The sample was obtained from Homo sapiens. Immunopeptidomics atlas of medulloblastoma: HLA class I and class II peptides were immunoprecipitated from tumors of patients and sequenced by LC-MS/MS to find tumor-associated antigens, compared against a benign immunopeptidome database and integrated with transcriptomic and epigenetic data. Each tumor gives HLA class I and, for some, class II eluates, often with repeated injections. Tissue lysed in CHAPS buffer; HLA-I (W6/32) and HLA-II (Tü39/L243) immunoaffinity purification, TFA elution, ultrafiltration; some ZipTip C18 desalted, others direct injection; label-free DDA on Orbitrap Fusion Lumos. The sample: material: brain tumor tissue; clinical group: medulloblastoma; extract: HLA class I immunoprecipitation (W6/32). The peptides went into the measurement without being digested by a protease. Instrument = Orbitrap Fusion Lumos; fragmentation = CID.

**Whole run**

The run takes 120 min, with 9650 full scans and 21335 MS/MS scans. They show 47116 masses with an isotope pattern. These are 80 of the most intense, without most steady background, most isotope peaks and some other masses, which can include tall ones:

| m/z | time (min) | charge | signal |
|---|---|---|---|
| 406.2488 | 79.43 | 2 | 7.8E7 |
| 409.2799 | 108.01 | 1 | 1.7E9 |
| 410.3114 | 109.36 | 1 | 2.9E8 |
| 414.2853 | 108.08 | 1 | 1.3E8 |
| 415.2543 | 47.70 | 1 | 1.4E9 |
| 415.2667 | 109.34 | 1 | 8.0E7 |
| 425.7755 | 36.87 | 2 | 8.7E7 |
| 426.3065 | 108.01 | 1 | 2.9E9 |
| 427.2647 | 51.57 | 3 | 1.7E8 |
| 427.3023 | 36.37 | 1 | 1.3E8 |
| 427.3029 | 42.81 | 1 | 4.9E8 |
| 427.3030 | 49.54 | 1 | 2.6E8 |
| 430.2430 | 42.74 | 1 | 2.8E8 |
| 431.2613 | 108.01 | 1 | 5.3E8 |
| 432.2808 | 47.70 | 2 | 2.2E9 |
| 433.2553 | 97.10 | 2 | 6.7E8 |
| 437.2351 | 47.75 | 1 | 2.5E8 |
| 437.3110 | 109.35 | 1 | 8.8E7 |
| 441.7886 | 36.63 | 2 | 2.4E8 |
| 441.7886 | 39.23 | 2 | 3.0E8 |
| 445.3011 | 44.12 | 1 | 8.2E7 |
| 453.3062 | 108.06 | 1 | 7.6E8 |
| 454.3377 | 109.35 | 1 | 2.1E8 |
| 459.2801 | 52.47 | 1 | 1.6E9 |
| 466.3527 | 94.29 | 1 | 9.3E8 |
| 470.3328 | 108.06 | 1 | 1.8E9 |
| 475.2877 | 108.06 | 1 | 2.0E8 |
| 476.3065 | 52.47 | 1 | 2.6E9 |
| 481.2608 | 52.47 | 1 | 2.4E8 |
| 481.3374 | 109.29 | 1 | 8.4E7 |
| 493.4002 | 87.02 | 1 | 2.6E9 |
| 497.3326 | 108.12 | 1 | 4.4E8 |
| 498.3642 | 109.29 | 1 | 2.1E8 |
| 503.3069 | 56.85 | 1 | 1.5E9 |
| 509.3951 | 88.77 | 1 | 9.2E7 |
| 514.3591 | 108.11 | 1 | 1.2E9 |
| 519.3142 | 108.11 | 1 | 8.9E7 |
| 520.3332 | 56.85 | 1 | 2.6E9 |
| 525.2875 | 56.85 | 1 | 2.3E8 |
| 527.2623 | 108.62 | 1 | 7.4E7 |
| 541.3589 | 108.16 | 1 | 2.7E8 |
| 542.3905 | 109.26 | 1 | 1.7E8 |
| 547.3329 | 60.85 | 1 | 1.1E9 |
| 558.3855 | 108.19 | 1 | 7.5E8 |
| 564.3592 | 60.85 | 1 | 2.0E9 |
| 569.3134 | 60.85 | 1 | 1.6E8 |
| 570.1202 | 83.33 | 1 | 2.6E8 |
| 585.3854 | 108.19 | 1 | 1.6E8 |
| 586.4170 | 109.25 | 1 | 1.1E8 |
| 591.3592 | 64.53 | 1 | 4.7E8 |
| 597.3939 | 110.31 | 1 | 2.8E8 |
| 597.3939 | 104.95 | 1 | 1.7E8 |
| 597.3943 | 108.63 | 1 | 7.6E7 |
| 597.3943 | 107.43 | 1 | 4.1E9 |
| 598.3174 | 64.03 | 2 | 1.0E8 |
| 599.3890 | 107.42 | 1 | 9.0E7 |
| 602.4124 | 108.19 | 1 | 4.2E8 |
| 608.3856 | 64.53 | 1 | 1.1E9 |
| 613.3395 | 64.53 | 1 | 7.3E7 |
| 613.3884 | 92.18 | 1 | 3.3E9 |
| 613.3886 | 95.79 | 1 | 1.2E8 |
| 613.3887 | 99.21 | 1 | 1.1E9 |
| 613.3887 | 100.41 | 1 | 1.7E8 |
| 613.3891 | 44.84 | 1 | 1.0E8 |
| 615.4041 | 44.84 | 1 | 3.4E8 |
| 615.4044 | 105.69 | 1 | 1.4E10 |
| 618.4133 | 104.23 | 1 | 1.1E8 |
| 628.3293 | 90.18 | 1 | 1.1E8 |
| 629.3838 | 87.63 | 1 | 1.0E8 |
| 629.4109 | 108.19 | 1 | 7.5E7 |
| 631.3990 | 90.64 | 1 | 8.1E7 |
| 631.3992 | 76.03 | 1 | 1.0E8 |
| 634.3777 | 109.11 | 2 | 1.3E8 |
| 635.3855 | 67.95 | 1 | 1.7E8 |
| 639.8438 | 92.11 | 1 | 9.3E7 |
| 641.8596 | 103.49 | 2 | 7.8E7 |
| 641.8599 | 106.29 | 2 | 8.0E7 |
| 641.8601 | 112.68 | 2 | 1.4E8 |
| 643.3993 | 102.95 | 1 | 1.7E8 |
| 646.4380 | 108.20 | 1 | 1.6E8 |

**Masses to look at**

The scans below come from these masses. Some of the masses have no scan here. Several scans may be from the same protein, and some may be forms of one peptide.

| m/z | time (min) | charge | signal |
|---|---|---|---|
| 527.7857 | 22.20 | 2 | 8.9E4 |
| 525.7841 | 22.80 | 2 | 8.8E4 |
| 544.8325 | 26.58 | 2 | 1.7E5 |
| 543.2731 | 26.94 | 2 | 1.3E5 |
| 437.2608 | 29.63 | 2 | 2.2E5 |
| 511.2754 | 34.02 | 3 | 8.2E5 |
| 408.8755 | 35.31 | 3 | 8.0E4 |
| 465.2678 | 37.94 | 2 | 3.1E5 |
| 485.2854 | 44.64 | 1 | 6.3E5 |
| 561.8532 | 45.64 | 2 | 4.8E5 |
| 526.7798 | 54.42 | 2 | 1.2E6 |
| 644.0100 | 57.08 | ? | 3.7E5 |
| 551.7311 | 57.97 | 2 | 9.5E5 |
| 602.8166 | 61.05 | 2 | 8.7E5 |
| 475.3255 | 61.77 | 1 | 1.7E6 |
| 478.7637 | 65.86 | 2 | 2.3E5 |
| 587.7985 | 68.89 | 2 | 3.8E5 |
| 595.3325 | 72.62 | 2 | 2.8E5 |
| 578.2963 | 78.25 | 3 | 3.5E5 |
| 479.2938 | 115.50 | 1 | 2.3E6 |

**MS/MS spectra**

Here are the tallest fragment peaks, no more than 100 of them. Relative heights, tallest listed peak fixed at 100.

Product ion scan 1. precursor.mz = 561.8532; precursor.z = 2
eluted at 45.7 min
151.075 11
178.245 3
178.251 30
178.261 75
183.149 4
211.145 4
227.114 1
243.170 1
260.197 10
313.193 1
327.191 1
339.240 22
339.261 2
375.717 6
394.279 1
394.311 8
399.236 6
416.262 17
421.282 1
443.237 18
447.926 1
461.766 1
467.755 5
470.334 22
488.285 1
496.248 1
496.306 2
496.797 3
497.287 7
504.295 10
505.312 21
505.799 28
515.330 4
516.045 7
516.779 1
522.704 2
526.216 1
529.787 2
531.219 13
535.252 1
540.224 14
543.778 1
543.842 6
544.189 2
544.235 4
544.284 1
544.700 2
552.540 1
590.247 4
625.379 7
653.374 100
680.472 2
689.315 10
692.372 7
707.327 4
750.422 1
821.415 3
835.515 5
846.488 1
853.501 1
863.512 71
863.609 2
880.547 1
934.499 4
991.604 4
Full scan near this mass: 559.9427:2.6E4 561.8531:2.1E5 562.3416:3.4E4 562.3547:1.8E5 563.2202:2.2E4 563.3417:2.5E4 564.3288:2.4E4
ID: RSAQPLPLKI - 0.98
From: Apoptotic chromatin condensation inducer in the nucleus (ACIN1, Q9UKV3)
Annotation: b2-NH3 (227.114); y2-NH3 (243.170); y2 (260.197); b6++ (327.191); PLK internal (339.240); b7++ (375.717); PLPL internal (421.282); b4 (443.237); y4 (470.334); b9++ (496.306); a6 (625.379); b6 (653.374); y6 (680.472); b7 (750.422); a8 (835.515); b8-NH3 (846.488); b8 (863.512); b9 (991.604)

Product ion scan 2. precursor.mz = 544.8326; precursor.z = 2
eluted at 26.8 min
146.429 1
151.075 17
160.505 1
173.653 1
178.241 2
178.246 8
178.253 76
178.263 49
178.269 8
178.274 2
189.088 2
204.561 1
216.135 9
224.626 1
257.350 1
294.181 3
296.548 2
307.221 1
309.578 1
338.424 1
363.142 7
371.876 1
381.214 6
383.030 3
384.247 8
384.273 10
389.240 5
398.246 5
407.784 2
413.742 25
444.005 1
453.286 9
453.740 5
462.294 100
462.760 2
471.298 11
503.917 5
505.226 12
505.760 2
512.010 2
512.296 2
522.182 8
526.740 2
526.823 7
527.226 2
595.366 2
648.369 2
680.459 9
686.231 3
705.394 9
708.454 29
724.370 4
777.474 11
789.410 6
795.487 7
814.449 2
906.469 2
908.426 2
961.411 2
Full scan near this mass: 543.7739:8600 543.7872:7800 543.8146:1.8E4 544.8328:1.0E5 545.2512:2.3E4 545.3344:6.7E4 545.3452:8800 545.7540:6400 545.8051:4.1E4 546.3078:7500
ID: RVKGPGISKF - 0.99
From: Ectonucleoside triphosphate diphosphohydrolase 1 (ENTPD1, P49961)
Annotation: y2 (294.181); y3 (381.214); b3 (384.273); b8-H2O++ (389.240); b8++ (398.246); b9-H2O++ (453.286); b9++ (462.294); b6 (595.366); y6 (648.369); a7 (680.459); y7 (705.394); b7 (708.454); b8-H2O (777.474); b8 (795.487)

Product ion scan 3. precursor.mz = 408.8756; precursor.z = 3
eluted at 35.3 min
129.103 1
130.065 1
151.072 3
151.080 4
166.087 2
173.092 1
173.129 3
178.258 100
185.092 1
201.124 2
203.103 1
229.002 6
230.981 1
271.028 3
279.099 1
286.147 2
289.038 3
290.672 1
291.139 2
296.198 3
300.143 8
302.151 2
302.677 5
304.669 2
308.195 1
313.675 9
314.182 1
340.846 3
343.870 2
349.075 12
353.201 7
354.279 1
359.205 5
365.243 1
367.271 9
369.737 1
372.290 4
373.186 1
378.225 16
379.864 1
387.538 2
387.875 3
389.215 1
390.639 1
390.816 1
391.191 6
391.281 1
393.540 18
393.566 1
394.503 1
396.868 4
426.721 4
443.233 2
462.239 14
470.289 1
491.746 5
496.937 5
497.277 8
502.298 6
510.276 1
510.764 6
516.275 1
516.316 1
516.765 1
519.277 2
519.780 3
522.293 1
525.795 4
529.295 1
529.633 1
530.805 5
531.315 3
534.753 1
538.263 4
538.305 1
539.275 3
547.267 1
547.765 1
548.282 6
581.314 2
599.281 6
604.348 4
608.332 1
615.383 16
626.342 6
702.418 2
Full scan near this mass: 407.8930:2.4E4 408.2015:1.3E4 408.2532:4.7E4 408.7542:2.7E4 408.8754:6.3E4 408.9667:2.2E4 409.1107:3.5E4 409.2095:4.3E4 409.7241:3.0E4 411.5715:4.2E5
ID: SPREEPRAPW - 0.90
From: HLA class I histocompatibility antigen, B alpha chain (HLA-B, P01889) (or a close relative)
Annotation: b2 (185.092); b5-H2O++ (291.139); b5++ (300.143); y2 (302.151); y5++ (313.675); y3 (373.186); y9+++ (379.864); b7++ (426.721); b8++ (462.239); b9++ (510.764); y4 (529.295); b5 (599.281); y5 (626.342)

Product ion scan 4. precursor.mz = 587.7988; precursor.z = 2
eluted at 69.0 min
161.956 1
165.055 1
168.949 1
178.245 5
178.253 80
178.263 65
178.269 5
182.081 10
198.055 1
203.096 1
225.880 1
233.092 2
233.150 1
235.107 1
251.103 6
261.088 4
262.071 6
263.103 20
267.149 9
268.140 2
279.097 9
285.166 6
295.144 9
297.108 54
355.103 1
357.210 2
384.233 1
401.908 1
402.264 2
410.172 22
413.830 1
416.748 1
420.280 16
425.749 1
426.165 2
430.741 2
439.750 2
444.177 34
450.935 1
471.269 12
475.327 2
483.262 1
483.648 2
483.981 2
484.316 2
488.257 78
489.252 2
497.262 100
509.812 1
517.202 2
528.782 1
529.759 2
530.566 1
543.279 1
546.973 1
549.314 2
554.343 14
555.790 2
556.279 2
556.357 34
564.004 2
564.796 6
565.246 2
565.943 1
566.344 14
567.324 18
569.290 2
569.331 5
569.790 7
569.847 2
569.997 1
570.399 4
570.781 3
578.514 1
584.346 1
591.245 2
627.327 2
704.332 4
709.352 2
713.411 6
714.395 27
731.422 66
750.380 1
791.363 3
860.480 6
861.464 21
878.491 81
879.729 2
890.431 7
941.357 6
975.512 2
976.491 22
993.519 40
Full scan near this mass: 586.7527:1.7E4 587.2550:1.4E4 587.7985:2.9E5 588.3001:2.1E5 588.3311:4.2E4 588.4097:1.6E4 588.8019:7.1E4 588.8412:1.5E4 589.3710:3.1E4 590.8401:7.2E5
ID: QRVSIFFDY - 0.99
From: V-type proton ATPase subunit H (ATP6V1H, Q9UI12)
Annotation: y1 (182.081); FD-CO internal (235.107); FD internal (263.103); FF-CO internal (267.149); b2-NH3 (268.140); y2-H2O (279.097); b2 (285.166); FF internal (295.144); y2 (297.108); b6-H2O++ (357.210); b3 (384.233); FFD internal (410.172); y3-H2O (426.165); b7-H2O++ (430.741); b7++ (439.750); y3 (444.177); b4 (471.269); b8-H2O++ (488.257); b8++ (497.262); b5-H2O (566.344); b5-NH3 (567.324); y4 (591.245); y5 (704.332); b6-H2O (713.411); b6-NH3 (714.395); b6 (731.422); y6 (791.363); b7-H2O (860.480); b7-NH3 (861.464); b7 (878.491); y7 (890.431); b8-H2O (975.512); b8-NH3 (976.491); b8 (993.519)

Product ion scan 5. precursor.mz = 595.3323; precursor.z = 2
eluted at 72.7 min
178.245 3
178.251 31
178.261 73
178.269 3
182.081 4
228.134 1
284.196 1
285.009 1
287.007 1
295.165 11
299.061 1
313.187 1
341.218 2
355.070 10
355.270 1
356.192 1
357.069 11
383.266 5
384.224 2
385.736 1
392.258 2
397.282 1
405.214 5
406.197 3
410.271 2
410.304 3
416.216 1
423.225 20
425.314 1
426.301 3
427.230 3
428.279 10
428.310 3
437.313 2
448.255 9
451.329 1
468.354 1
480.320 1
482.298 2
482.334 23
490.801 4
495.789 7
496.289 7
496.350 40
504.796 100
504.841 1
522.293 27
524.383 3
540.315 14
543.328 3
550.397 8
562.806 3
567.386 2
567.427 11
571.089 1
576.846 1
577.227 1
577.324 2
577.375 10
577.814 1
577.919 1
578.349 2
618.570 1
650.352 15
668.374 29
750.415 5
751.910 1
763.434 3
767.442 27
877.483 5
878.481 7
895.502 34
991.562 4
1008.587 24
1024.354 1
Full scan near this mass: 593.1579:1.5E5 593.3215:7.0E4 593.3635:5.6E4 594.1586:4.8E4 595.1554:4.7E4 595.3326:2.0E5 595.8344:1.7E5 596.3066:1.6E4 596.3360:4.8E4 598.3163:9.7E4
ID: QAINLQVQIY - 0.99
From: Laminin subunit beta-2 (LAMB2, P55268)
Annotation: y1 (182.081); y2 (295.165); b3 (313.187); INL internal (341.218); NLQ internal (356.192); y3-H2O (405.214); y3-NH3 (406.197); y3 (423.225); b4 (427.230); y4 (522.293); b5 (540.315); y5 (650.352); b6 (668.374); b7-NH3 (750.415); y6 (763.434); b7 (767.442); y7 (877.483); b8-NH3 (878.481); b8 (895.502); b9-NH3 (991.562); b9 (1008.587)

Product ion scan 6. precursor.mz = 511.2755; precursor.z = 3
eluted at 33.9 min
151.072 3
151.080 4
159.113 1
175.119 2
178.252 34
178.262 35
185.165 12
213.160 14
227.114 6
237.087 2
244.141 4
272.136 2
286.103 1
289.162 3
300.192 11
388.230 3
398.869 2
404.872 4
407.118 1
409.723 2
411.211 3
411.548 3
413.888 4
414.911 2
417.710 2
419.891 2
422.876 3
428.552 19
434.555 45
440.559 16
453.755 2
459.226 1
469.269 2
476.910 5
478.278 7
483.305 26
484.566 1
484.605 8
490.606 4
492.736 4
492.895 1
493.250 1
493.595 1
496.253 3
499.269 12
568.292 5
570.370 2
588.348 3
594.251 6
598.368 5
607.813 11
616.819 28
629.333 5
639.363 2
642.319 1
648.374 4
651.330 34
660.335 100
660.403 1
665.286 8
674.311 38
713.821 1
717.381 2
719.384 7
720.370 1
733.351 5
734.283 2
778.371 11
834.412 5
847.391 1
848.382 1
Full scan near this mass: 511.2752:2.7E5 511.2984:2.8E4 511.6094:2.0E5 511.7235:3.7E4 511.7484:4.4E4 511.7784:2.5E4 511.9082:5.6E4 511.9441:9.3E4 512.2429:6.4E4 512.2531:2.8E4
ID: VLSTRKHEQMFR - 0.50
From: Glutamate receptor ionotropic, NMDA 1 (GRIN1, Q05586), if the peptide is right
Annotation: y1 (175.119); a2 (185.165); b2 (213.160); y3++ (227.114); b3 (300.192); y9+++ (411.548); y10+++ (440.559); y9-H2O++ (607.813); y9++ (616.819); y10-H2O++ (651.330); y10++ (660.335); y6 (847.391)

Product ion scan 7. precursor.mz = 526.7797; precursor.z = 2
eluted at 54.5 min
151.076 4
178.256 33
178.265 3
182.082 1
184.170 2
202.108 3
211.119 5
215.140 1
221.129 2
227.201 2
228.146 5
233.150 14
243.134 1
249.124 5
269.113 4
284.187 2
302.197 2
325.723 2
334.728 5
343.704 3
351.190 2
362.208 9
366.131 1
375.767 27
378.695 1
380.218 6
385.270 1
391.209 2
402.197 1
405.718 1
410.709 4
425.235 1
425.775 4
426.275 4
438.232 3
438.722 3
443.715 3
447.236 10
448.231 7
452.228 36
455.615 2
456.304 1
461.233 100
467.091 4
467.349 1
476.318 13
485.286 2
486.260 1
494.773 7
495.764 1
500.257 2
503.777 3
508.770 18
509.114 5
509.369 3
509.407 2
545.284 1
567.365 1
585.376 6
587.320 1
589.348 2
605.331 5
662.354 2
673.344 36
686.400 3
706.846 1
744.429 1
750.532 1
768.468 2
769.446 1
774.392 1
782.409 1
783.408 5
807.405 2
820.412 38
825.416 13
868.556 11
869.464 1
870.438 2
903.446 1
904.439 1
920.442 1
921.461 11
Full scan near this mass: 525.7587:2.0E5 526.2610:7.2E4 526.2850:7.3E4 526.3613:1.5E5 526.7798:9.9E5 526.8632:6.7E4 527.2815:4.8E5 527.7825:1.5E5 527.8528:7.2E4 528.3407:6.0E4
ID: ARYGPQFTL - 0.99
From: Protocadherin gamma-C3 (PCDHGC3, Q9UN70) (or a close relative)
Annotation: b2-NH3 (211.119); y2-H2O (215.140); FT-CO internal (221.129); b2 (228.146); y2 (233.150); FT internal (249.124); y3-H2O (362.208); y3 (380.218); b3 (391.209); b7-NH3++ (402.197); b7++ (410.709); b4 (448.231); b8-H2O++ (452.228); b8++ (461.233); b5 (545.284); y5-H2O (587.320); y5 (605.331); y6 (662.354); b6 (673.344); y7-H2O (807.405); b7 (820.412); y7 (825.416); b8-H2O (903.446); b8-NH3 (904.439); b8 (921.461)

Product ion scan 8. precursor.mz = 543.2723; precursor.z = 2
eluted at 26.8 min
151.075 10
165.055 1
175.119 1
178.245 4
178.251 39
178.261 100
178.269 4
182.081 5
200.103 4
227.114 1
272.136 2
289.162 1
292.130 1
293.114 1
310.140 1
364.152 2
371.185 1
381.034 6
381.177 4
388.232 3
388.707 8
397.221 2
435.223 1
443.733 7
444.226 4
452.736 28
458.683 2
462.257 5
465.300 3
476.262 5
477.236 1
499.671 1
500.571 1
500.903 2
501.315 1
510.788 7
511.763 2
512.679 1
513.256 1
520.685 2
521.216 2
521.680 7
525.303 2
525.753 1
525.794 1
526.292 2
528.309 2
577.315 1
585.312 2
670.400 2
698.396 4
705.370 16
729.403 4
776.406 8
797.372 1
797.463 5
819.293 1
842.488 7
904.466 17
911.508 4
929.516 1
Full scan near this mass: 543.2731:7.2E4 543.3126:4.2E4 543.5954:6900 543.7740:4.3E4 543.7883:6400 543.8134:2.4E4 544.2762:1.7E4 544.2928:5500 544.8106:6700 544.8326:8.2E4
ID: HPIQTQAQY - 0.99
From: La-related protein 4 (LARP4, Q71RC2)
Annotation: y1 (182.081); b5++ (289.162); y2-H2O (292.130); y2-NH3 (293.114); y2 (310.140); y3-NH3 (364.152); y3 (381.177); b7++ (388.707); b8-H2O++ (443.733); b8-NH3++ (444.226); b8++ (452.736); b4 (476.262); b5 (577.315); b6 (705.370); b7 (776.406); b8 (904.466)

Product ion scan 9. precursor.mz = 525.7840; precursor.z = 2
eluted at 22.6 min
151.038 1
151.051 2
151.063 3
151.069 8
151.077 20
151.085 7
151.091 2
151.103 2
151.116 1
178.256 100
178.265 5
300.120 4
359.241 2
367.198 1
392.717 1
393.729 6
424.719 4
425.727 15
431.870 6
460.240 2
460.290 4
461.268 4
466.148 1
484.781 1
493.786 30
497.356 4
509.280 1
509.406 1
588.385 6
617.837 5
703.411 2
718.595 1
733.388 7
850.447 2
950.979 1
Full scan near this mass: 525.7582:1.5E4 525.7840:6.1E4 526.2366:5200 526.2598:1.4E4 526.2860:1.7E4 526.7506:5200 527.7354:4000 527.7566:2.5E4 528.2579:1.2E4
ID: TVM[Oxidation]DKTRAL - 0.90
From: Caspase-1 (CASP1, P29466) (or a close relative)
Annotation: y3 (359.241); y7-CH4SO++ (393.729); b7++ (424.719); y7++ (425.727); b8++ (460.240); y4 (460.290); precursor-CH4SO++ (493.786); y5 (588.385); y6 (703.411); y7 (850.447)

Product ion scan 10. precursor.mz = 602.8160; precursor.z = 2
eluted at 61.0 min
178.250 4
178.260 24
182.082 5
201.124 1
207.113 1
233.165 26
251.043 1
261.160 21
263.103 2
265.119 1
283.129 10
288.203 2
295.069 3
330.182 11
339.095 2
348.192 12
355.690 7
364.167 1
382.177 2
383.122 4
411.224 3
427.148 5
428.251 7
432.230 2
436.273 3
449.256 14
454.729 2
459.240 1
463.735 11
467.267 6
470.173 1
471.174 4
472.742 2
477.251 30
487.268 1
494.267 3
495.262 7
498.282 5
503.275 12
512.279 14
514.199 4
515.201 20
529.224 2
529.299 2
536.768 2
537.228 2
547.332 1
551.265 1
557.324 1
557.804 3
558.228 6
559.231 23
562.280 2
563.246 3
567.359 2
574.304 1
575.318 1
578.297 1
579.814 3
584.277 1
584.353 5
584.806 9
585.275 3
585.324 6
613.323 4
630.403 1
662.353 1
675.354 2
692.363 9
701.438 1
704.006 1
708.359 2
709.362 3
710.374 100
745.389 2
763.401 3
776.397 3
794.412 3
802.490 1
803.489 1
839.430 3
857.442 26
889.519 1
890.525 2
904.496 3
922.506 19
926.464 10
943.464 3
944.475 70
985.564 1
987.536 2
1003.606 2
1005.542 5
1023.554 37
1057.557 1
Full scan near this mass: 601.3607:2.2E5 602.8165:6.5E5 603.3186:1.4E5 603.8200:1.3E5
ID: FLSFPTTKTY - 0.99
From: Hemoglobin subunit alpha (HBA1, P69905) (or a close relative)
Annotation: y1 (182.082); LS internal (201.124); a2 (233.165); b2 (261.160); y2-H2O (265.119); y2 (283.129); b3-H2O (330.182); b3 (348.192); y6++ (355.690); y3 (411.224); PTTK internal (428.251); y8-H2O++ (463.735); a4 (467.267); y8++ (472.742); b4-H2O (477.251); y4-H2O (494.267); b4 (495.262); b9-H2O++ (503.275); PTTKT internal (529.299); b5-H2O (574.304); y5 (613.323); b6-H2O (675.354); y6-H2O (692.363); y6 (710.374); b7-H2O (776.397); b7 (794.412); y7-H2O (839.430); y7 (857.442); b8-H2O (904.496); b8 (922.506); y8-H2O (926.464); y8 (944.475); b9-H2O (1005.542); b9 (1023.554); y9 (1057.557)

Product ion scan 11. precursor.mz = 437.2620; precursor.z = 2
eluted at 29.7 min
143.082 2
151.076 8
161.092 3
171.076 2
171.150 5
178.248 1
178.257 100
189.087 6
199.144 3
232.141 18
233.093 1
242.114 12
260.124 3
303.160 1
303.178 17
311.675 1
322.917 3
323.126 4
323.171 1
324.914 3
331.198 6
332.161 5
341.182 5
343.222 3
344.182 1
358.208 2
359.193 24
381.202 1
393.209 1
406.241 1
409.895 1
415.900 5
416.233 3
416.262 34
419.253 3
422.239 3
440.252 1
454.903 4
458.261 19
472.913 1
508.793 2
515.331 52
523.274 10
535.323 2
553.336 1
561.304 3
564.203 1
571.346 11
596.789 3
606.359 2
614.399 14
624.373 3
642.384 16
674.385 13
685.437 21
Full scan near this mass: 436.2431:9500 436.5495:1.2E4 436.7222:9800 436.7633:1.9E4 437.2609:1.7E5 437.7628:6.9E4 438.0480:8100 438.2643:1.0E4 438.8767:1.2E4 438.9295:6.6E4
ID: STAVVIAGR - 0.99
From: Antithrombin-III (SERPINC1, P01008)
Annotation: a2 (161.092); b2-H2O (171.076); VV-CO internal (171.150); b2 (189.087); VV internal (199.144); y2 (232.141); b3-H2O (242.114); b3 (260.124); y3 (303.178); a4 (331.198); b4-H2O (341.182); y7++ (343.222); b4 (359.193); y4 (416.262); b5-H2O (440.252); b5 (458.261); y5 (515.331); b6-H2O (553.336); b6 (571.346); y6 (614.399); b7-H2O (624.373); b7 (642.384); y7 (685.437)

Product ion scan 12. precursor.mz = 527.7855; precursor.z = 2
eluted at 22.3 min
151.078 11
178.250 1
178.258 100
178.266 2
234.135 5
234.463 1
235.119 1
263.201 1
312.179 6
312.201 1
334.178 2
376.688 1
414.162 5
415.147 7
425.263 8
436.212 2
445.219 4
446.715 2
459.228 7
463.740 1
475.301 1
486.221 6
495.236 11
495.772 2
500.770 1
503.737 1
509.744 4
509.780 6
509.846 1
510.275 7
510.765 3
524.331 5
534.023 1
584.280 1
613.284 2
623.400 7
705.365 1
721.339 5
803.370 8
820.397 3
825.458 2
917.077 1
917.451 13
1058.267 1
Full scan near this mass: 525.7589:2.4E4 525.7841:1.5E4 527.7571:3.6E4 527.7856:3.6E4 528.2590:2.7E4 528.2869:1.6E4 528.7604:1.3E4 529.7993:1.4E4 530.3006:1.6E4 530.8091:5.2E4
ID: QTSDVVIHR - 0.99
From: Membrane-associated guanylate kinase, WW and PDZ domain-containing protein 2 (MAGI2, Q86UL8)
Annotation: y2 (312.179); y5++ (312.201); b4-H2O (414.162); b4-NH3 (415.147); y3 (425.263); y4 (524.331); b6-NH3 (613.284); y5 (623.400); y7 (825.458)

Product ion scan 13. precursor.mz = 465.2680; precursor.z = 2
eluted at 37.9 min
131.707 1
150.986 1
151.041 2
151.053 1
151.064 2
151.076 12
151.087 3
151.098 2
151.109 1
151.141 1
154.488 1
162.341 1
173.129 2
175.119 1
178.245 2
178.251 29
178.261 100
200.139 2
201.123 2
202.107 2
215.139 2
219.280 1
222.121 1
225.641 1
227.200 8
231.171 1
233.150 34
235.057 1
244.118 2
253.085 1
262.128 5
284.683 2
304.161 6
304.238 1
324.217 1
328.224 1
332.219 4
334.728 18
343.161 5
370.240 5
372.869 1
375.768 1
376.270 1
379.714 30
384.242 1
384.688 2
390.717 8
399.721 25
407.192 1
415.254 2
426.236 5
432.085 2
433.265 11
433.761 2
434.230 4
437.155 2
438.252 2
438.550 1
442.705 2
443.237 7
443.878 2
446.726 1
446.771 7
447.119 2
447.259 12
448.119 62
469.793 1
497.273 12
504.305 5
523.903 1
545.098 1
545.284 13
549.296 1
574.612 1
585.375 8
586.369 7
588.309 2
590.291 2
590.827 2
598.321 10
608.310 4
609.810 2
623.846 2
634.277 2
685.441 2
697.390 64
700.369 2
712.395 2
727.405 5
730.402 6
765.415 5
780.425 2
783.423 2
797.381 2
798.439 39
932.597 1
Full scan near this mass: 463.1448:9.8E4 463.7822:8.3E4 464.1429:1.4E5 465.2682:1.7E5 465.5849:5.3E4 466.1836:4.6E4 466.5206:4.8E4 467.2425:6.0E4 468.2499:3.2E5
ID: KAPEATVTL - 0.99
From: Arrestin domain-containing protein 1 (ARRDC1, Q8N5I2)
Annotation: b2 (200.139); y2-H2O (215.139); y2 (233.150); y3 (332.219); b8-H2O++ (390.717); b8++ (399.721); y4-H2O (415.254); b4 (426.236); y4 (433.265); b5 (497.273); y5 (504.305); b6 (598.321); b7 (697.390); y7-H2O (712.395); y7 (730.402); b8-H2O (780.425); y8-H2O (783.423); b8 (798.439)

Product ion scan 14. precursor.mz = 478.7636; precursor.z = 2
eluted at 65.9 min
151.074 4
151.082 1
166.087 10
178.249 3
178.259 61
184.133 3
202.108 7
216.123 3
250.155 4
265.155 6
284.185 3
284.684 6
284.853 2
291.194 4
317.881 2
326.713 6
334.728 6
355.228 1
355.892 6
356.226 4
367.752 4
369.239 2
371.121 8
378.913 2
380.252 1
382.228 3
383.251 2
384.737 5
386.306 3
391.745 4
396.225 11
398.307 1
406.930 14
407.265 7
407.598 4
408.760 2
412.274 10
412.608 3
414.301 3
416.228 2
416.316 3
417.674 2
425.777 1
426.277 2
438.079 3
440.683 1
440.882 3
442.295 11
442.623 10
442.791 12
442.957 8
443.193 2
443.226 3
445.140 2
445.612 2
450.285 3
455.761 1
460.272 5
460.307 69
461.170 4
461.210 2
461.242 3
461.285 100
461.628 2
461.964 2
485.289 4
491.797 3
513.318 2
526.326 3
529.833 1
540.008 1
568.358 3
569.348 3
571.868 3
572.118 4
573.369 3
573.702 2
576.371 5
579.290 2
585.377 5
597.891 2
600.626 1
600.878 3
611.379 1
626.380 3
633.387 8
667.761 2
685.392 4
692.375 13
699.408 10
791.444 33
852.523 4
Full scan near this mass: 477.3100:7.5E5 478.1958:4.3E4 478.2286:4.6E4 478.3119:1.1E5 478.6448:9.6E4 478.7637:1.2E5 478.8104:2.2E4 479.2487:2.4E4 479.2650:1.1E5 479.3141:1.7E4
ID: DAHGVVIVF - 0.75
From: Intraflagellar transport protein 22 homolog (IFT22, Q9H7X7), if the peptide is right
Annotation: y1 (166.087); y2 (265.155); b8++ (396.225); y5 (576.371); b6 (579.290); b7 (692.375); b8 (791.444)

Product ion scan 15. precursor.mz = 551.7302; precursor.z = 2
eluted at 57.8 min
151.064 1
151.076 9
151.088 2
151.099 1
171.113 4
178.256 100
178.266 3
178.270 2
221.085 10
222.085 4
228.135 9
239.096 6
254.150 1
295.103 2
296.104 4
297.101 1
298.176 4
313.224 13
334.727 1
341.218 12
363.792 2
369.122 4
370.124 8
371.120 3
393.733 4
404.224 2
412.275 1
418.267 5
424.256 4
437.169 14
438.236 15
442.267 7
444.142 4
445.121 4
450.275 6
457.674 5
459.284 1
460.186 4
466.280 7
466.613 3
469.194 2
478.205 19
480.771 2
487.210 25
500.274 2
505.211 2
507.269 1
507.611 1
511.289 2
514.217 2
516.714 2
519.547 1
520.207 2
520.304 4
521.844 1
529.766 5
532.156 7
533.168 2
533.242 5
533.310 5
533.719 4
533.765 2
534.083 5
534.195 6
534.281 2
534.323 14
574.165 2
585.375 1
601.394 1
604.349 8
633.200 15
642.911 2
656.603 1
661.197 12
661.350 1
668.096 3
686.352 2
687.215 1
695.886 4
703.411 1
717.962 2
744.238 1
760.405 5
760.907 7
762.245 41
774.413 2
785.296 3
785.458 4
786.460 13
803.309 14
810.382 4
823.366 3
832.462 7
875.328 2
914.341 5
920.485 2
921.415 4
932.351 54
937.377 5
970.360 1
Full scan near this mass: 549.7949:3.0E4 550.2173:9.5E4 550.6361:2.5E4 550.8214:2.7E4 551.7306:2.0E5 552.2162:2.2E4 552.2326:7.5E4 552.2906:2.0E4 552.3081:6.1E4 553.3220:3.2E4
ID: no confident match

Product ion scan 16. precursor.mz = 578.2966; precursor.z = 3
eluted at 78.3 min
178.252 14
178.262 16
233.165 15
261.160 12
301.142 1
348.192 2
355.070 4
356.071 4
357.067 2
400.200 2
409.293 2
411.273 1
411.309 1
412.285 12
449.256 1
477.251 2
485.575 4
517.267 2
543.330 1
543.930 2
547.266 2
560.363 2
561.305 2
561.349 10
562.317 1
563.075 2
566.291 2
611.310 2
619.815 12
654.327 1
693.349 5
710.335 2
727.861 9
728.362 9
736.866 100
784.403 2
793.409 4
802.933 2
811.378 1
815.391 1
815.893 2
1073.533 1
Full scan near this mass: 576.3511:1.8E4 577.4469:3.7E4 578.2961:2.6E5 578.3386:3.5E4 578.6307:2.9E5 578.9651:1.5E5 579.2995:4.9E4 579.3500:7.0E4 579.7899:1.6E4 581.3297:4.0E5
Relative to scan 10, this peptide measures about 528.25 Da heavier. The peaks in common include that scan's b2 and b3. Shifted by that mass, divided by the ion's charge: that scan's y1 to 710.335 (y5 here), y2 to 811.378 (y6 here), y6++ to 619.815 (y10++ here), y8++ to 736.866 (y12++ here).
ID: FLSFPTTKTYFPHF - 0.99
From: Hemoglobin subunit alpha (HBA1, P69905) (or a close relative)
Annotation: a2 (233.165); b2 (261.160); b3 (348.192); y3 (400.200); b4-H2O (477.251); y4 (547.266); y10++ (619.815); y5 (710.335); y12-H2O++ (727.861); y12-H2O++ M+1 (728.362); y12++ (736.866); b13++ (784.403); y13++ (793.409); y6 (811.378)

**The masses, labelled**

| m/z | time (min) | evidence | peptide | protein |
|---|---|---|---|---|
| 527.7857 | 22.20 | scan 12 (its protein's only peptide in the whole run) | QTSDVVIHR | MAGI2 (rests on one peptide) |
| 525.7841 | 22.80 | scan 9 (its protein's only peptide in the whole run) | TVM[Oxidation]DKTRAL | CASP1 (or a close relative) (rests on one peptide) |
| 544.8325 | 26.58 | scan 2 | RVKGPGISKF | ENTPD1 |
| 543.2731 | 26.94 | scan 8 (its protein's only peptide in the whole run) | HPIQTQAQY | LARP4 (rests on one peptide) |
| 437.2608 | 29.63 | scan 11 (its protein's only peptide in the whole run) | STAVVIAGR | SERPINC1 (rests on one peptide) |
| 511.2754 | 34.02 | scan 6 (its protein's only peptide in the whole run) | VLSTRKHEQMFR (only a guess) | GRIN1, if the peptide is right (rests on one peptide) |
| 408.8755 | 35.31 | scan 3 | SPREEPRAPW | HLA-B (or a close relative) |
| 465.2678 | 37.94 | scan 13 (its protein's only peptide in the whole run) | KAPEATVTL | ARRDC1 (rests on one peptide) |
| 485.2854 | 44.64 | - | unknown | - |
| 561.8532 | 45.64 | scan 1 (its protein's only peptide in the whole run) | RSAQPLPLKI | ACIN1 (rests on one peptide) |
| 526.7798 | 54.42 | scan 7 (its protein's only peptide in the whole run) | ARYGPQFTL | PCDHGC3 (or a close relative) (rests on one peptide) |
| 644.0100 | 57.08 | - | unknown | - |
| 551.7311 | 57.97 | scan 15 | unknown | - |
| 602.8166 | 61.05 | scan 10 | FLSFPTTKTY | HBA1 (or a close relative) |
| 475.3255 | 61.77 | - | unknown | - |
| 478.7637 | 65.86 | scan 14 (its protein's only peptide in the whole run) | DAHGVVIVF (uncertain) | IFT22, if the peptide is right (rests on one peptide) |
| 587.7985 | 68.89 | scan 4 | QRVSIFFDY | ATP6V1H |
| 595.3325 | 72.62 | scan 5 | QAINLQVQIY | LAMB2 |
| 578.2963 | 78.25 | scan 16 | FLSFPTTKTYFPHF | HBA1 (or a close relative) |
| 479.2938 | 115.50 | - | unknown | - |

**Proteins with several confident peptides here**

- Scans 10 and 16: 2 peptides of Hemoglobin subunit alpha (HBA1, P69905). These scans cover residues 34-47 of its 142 residues.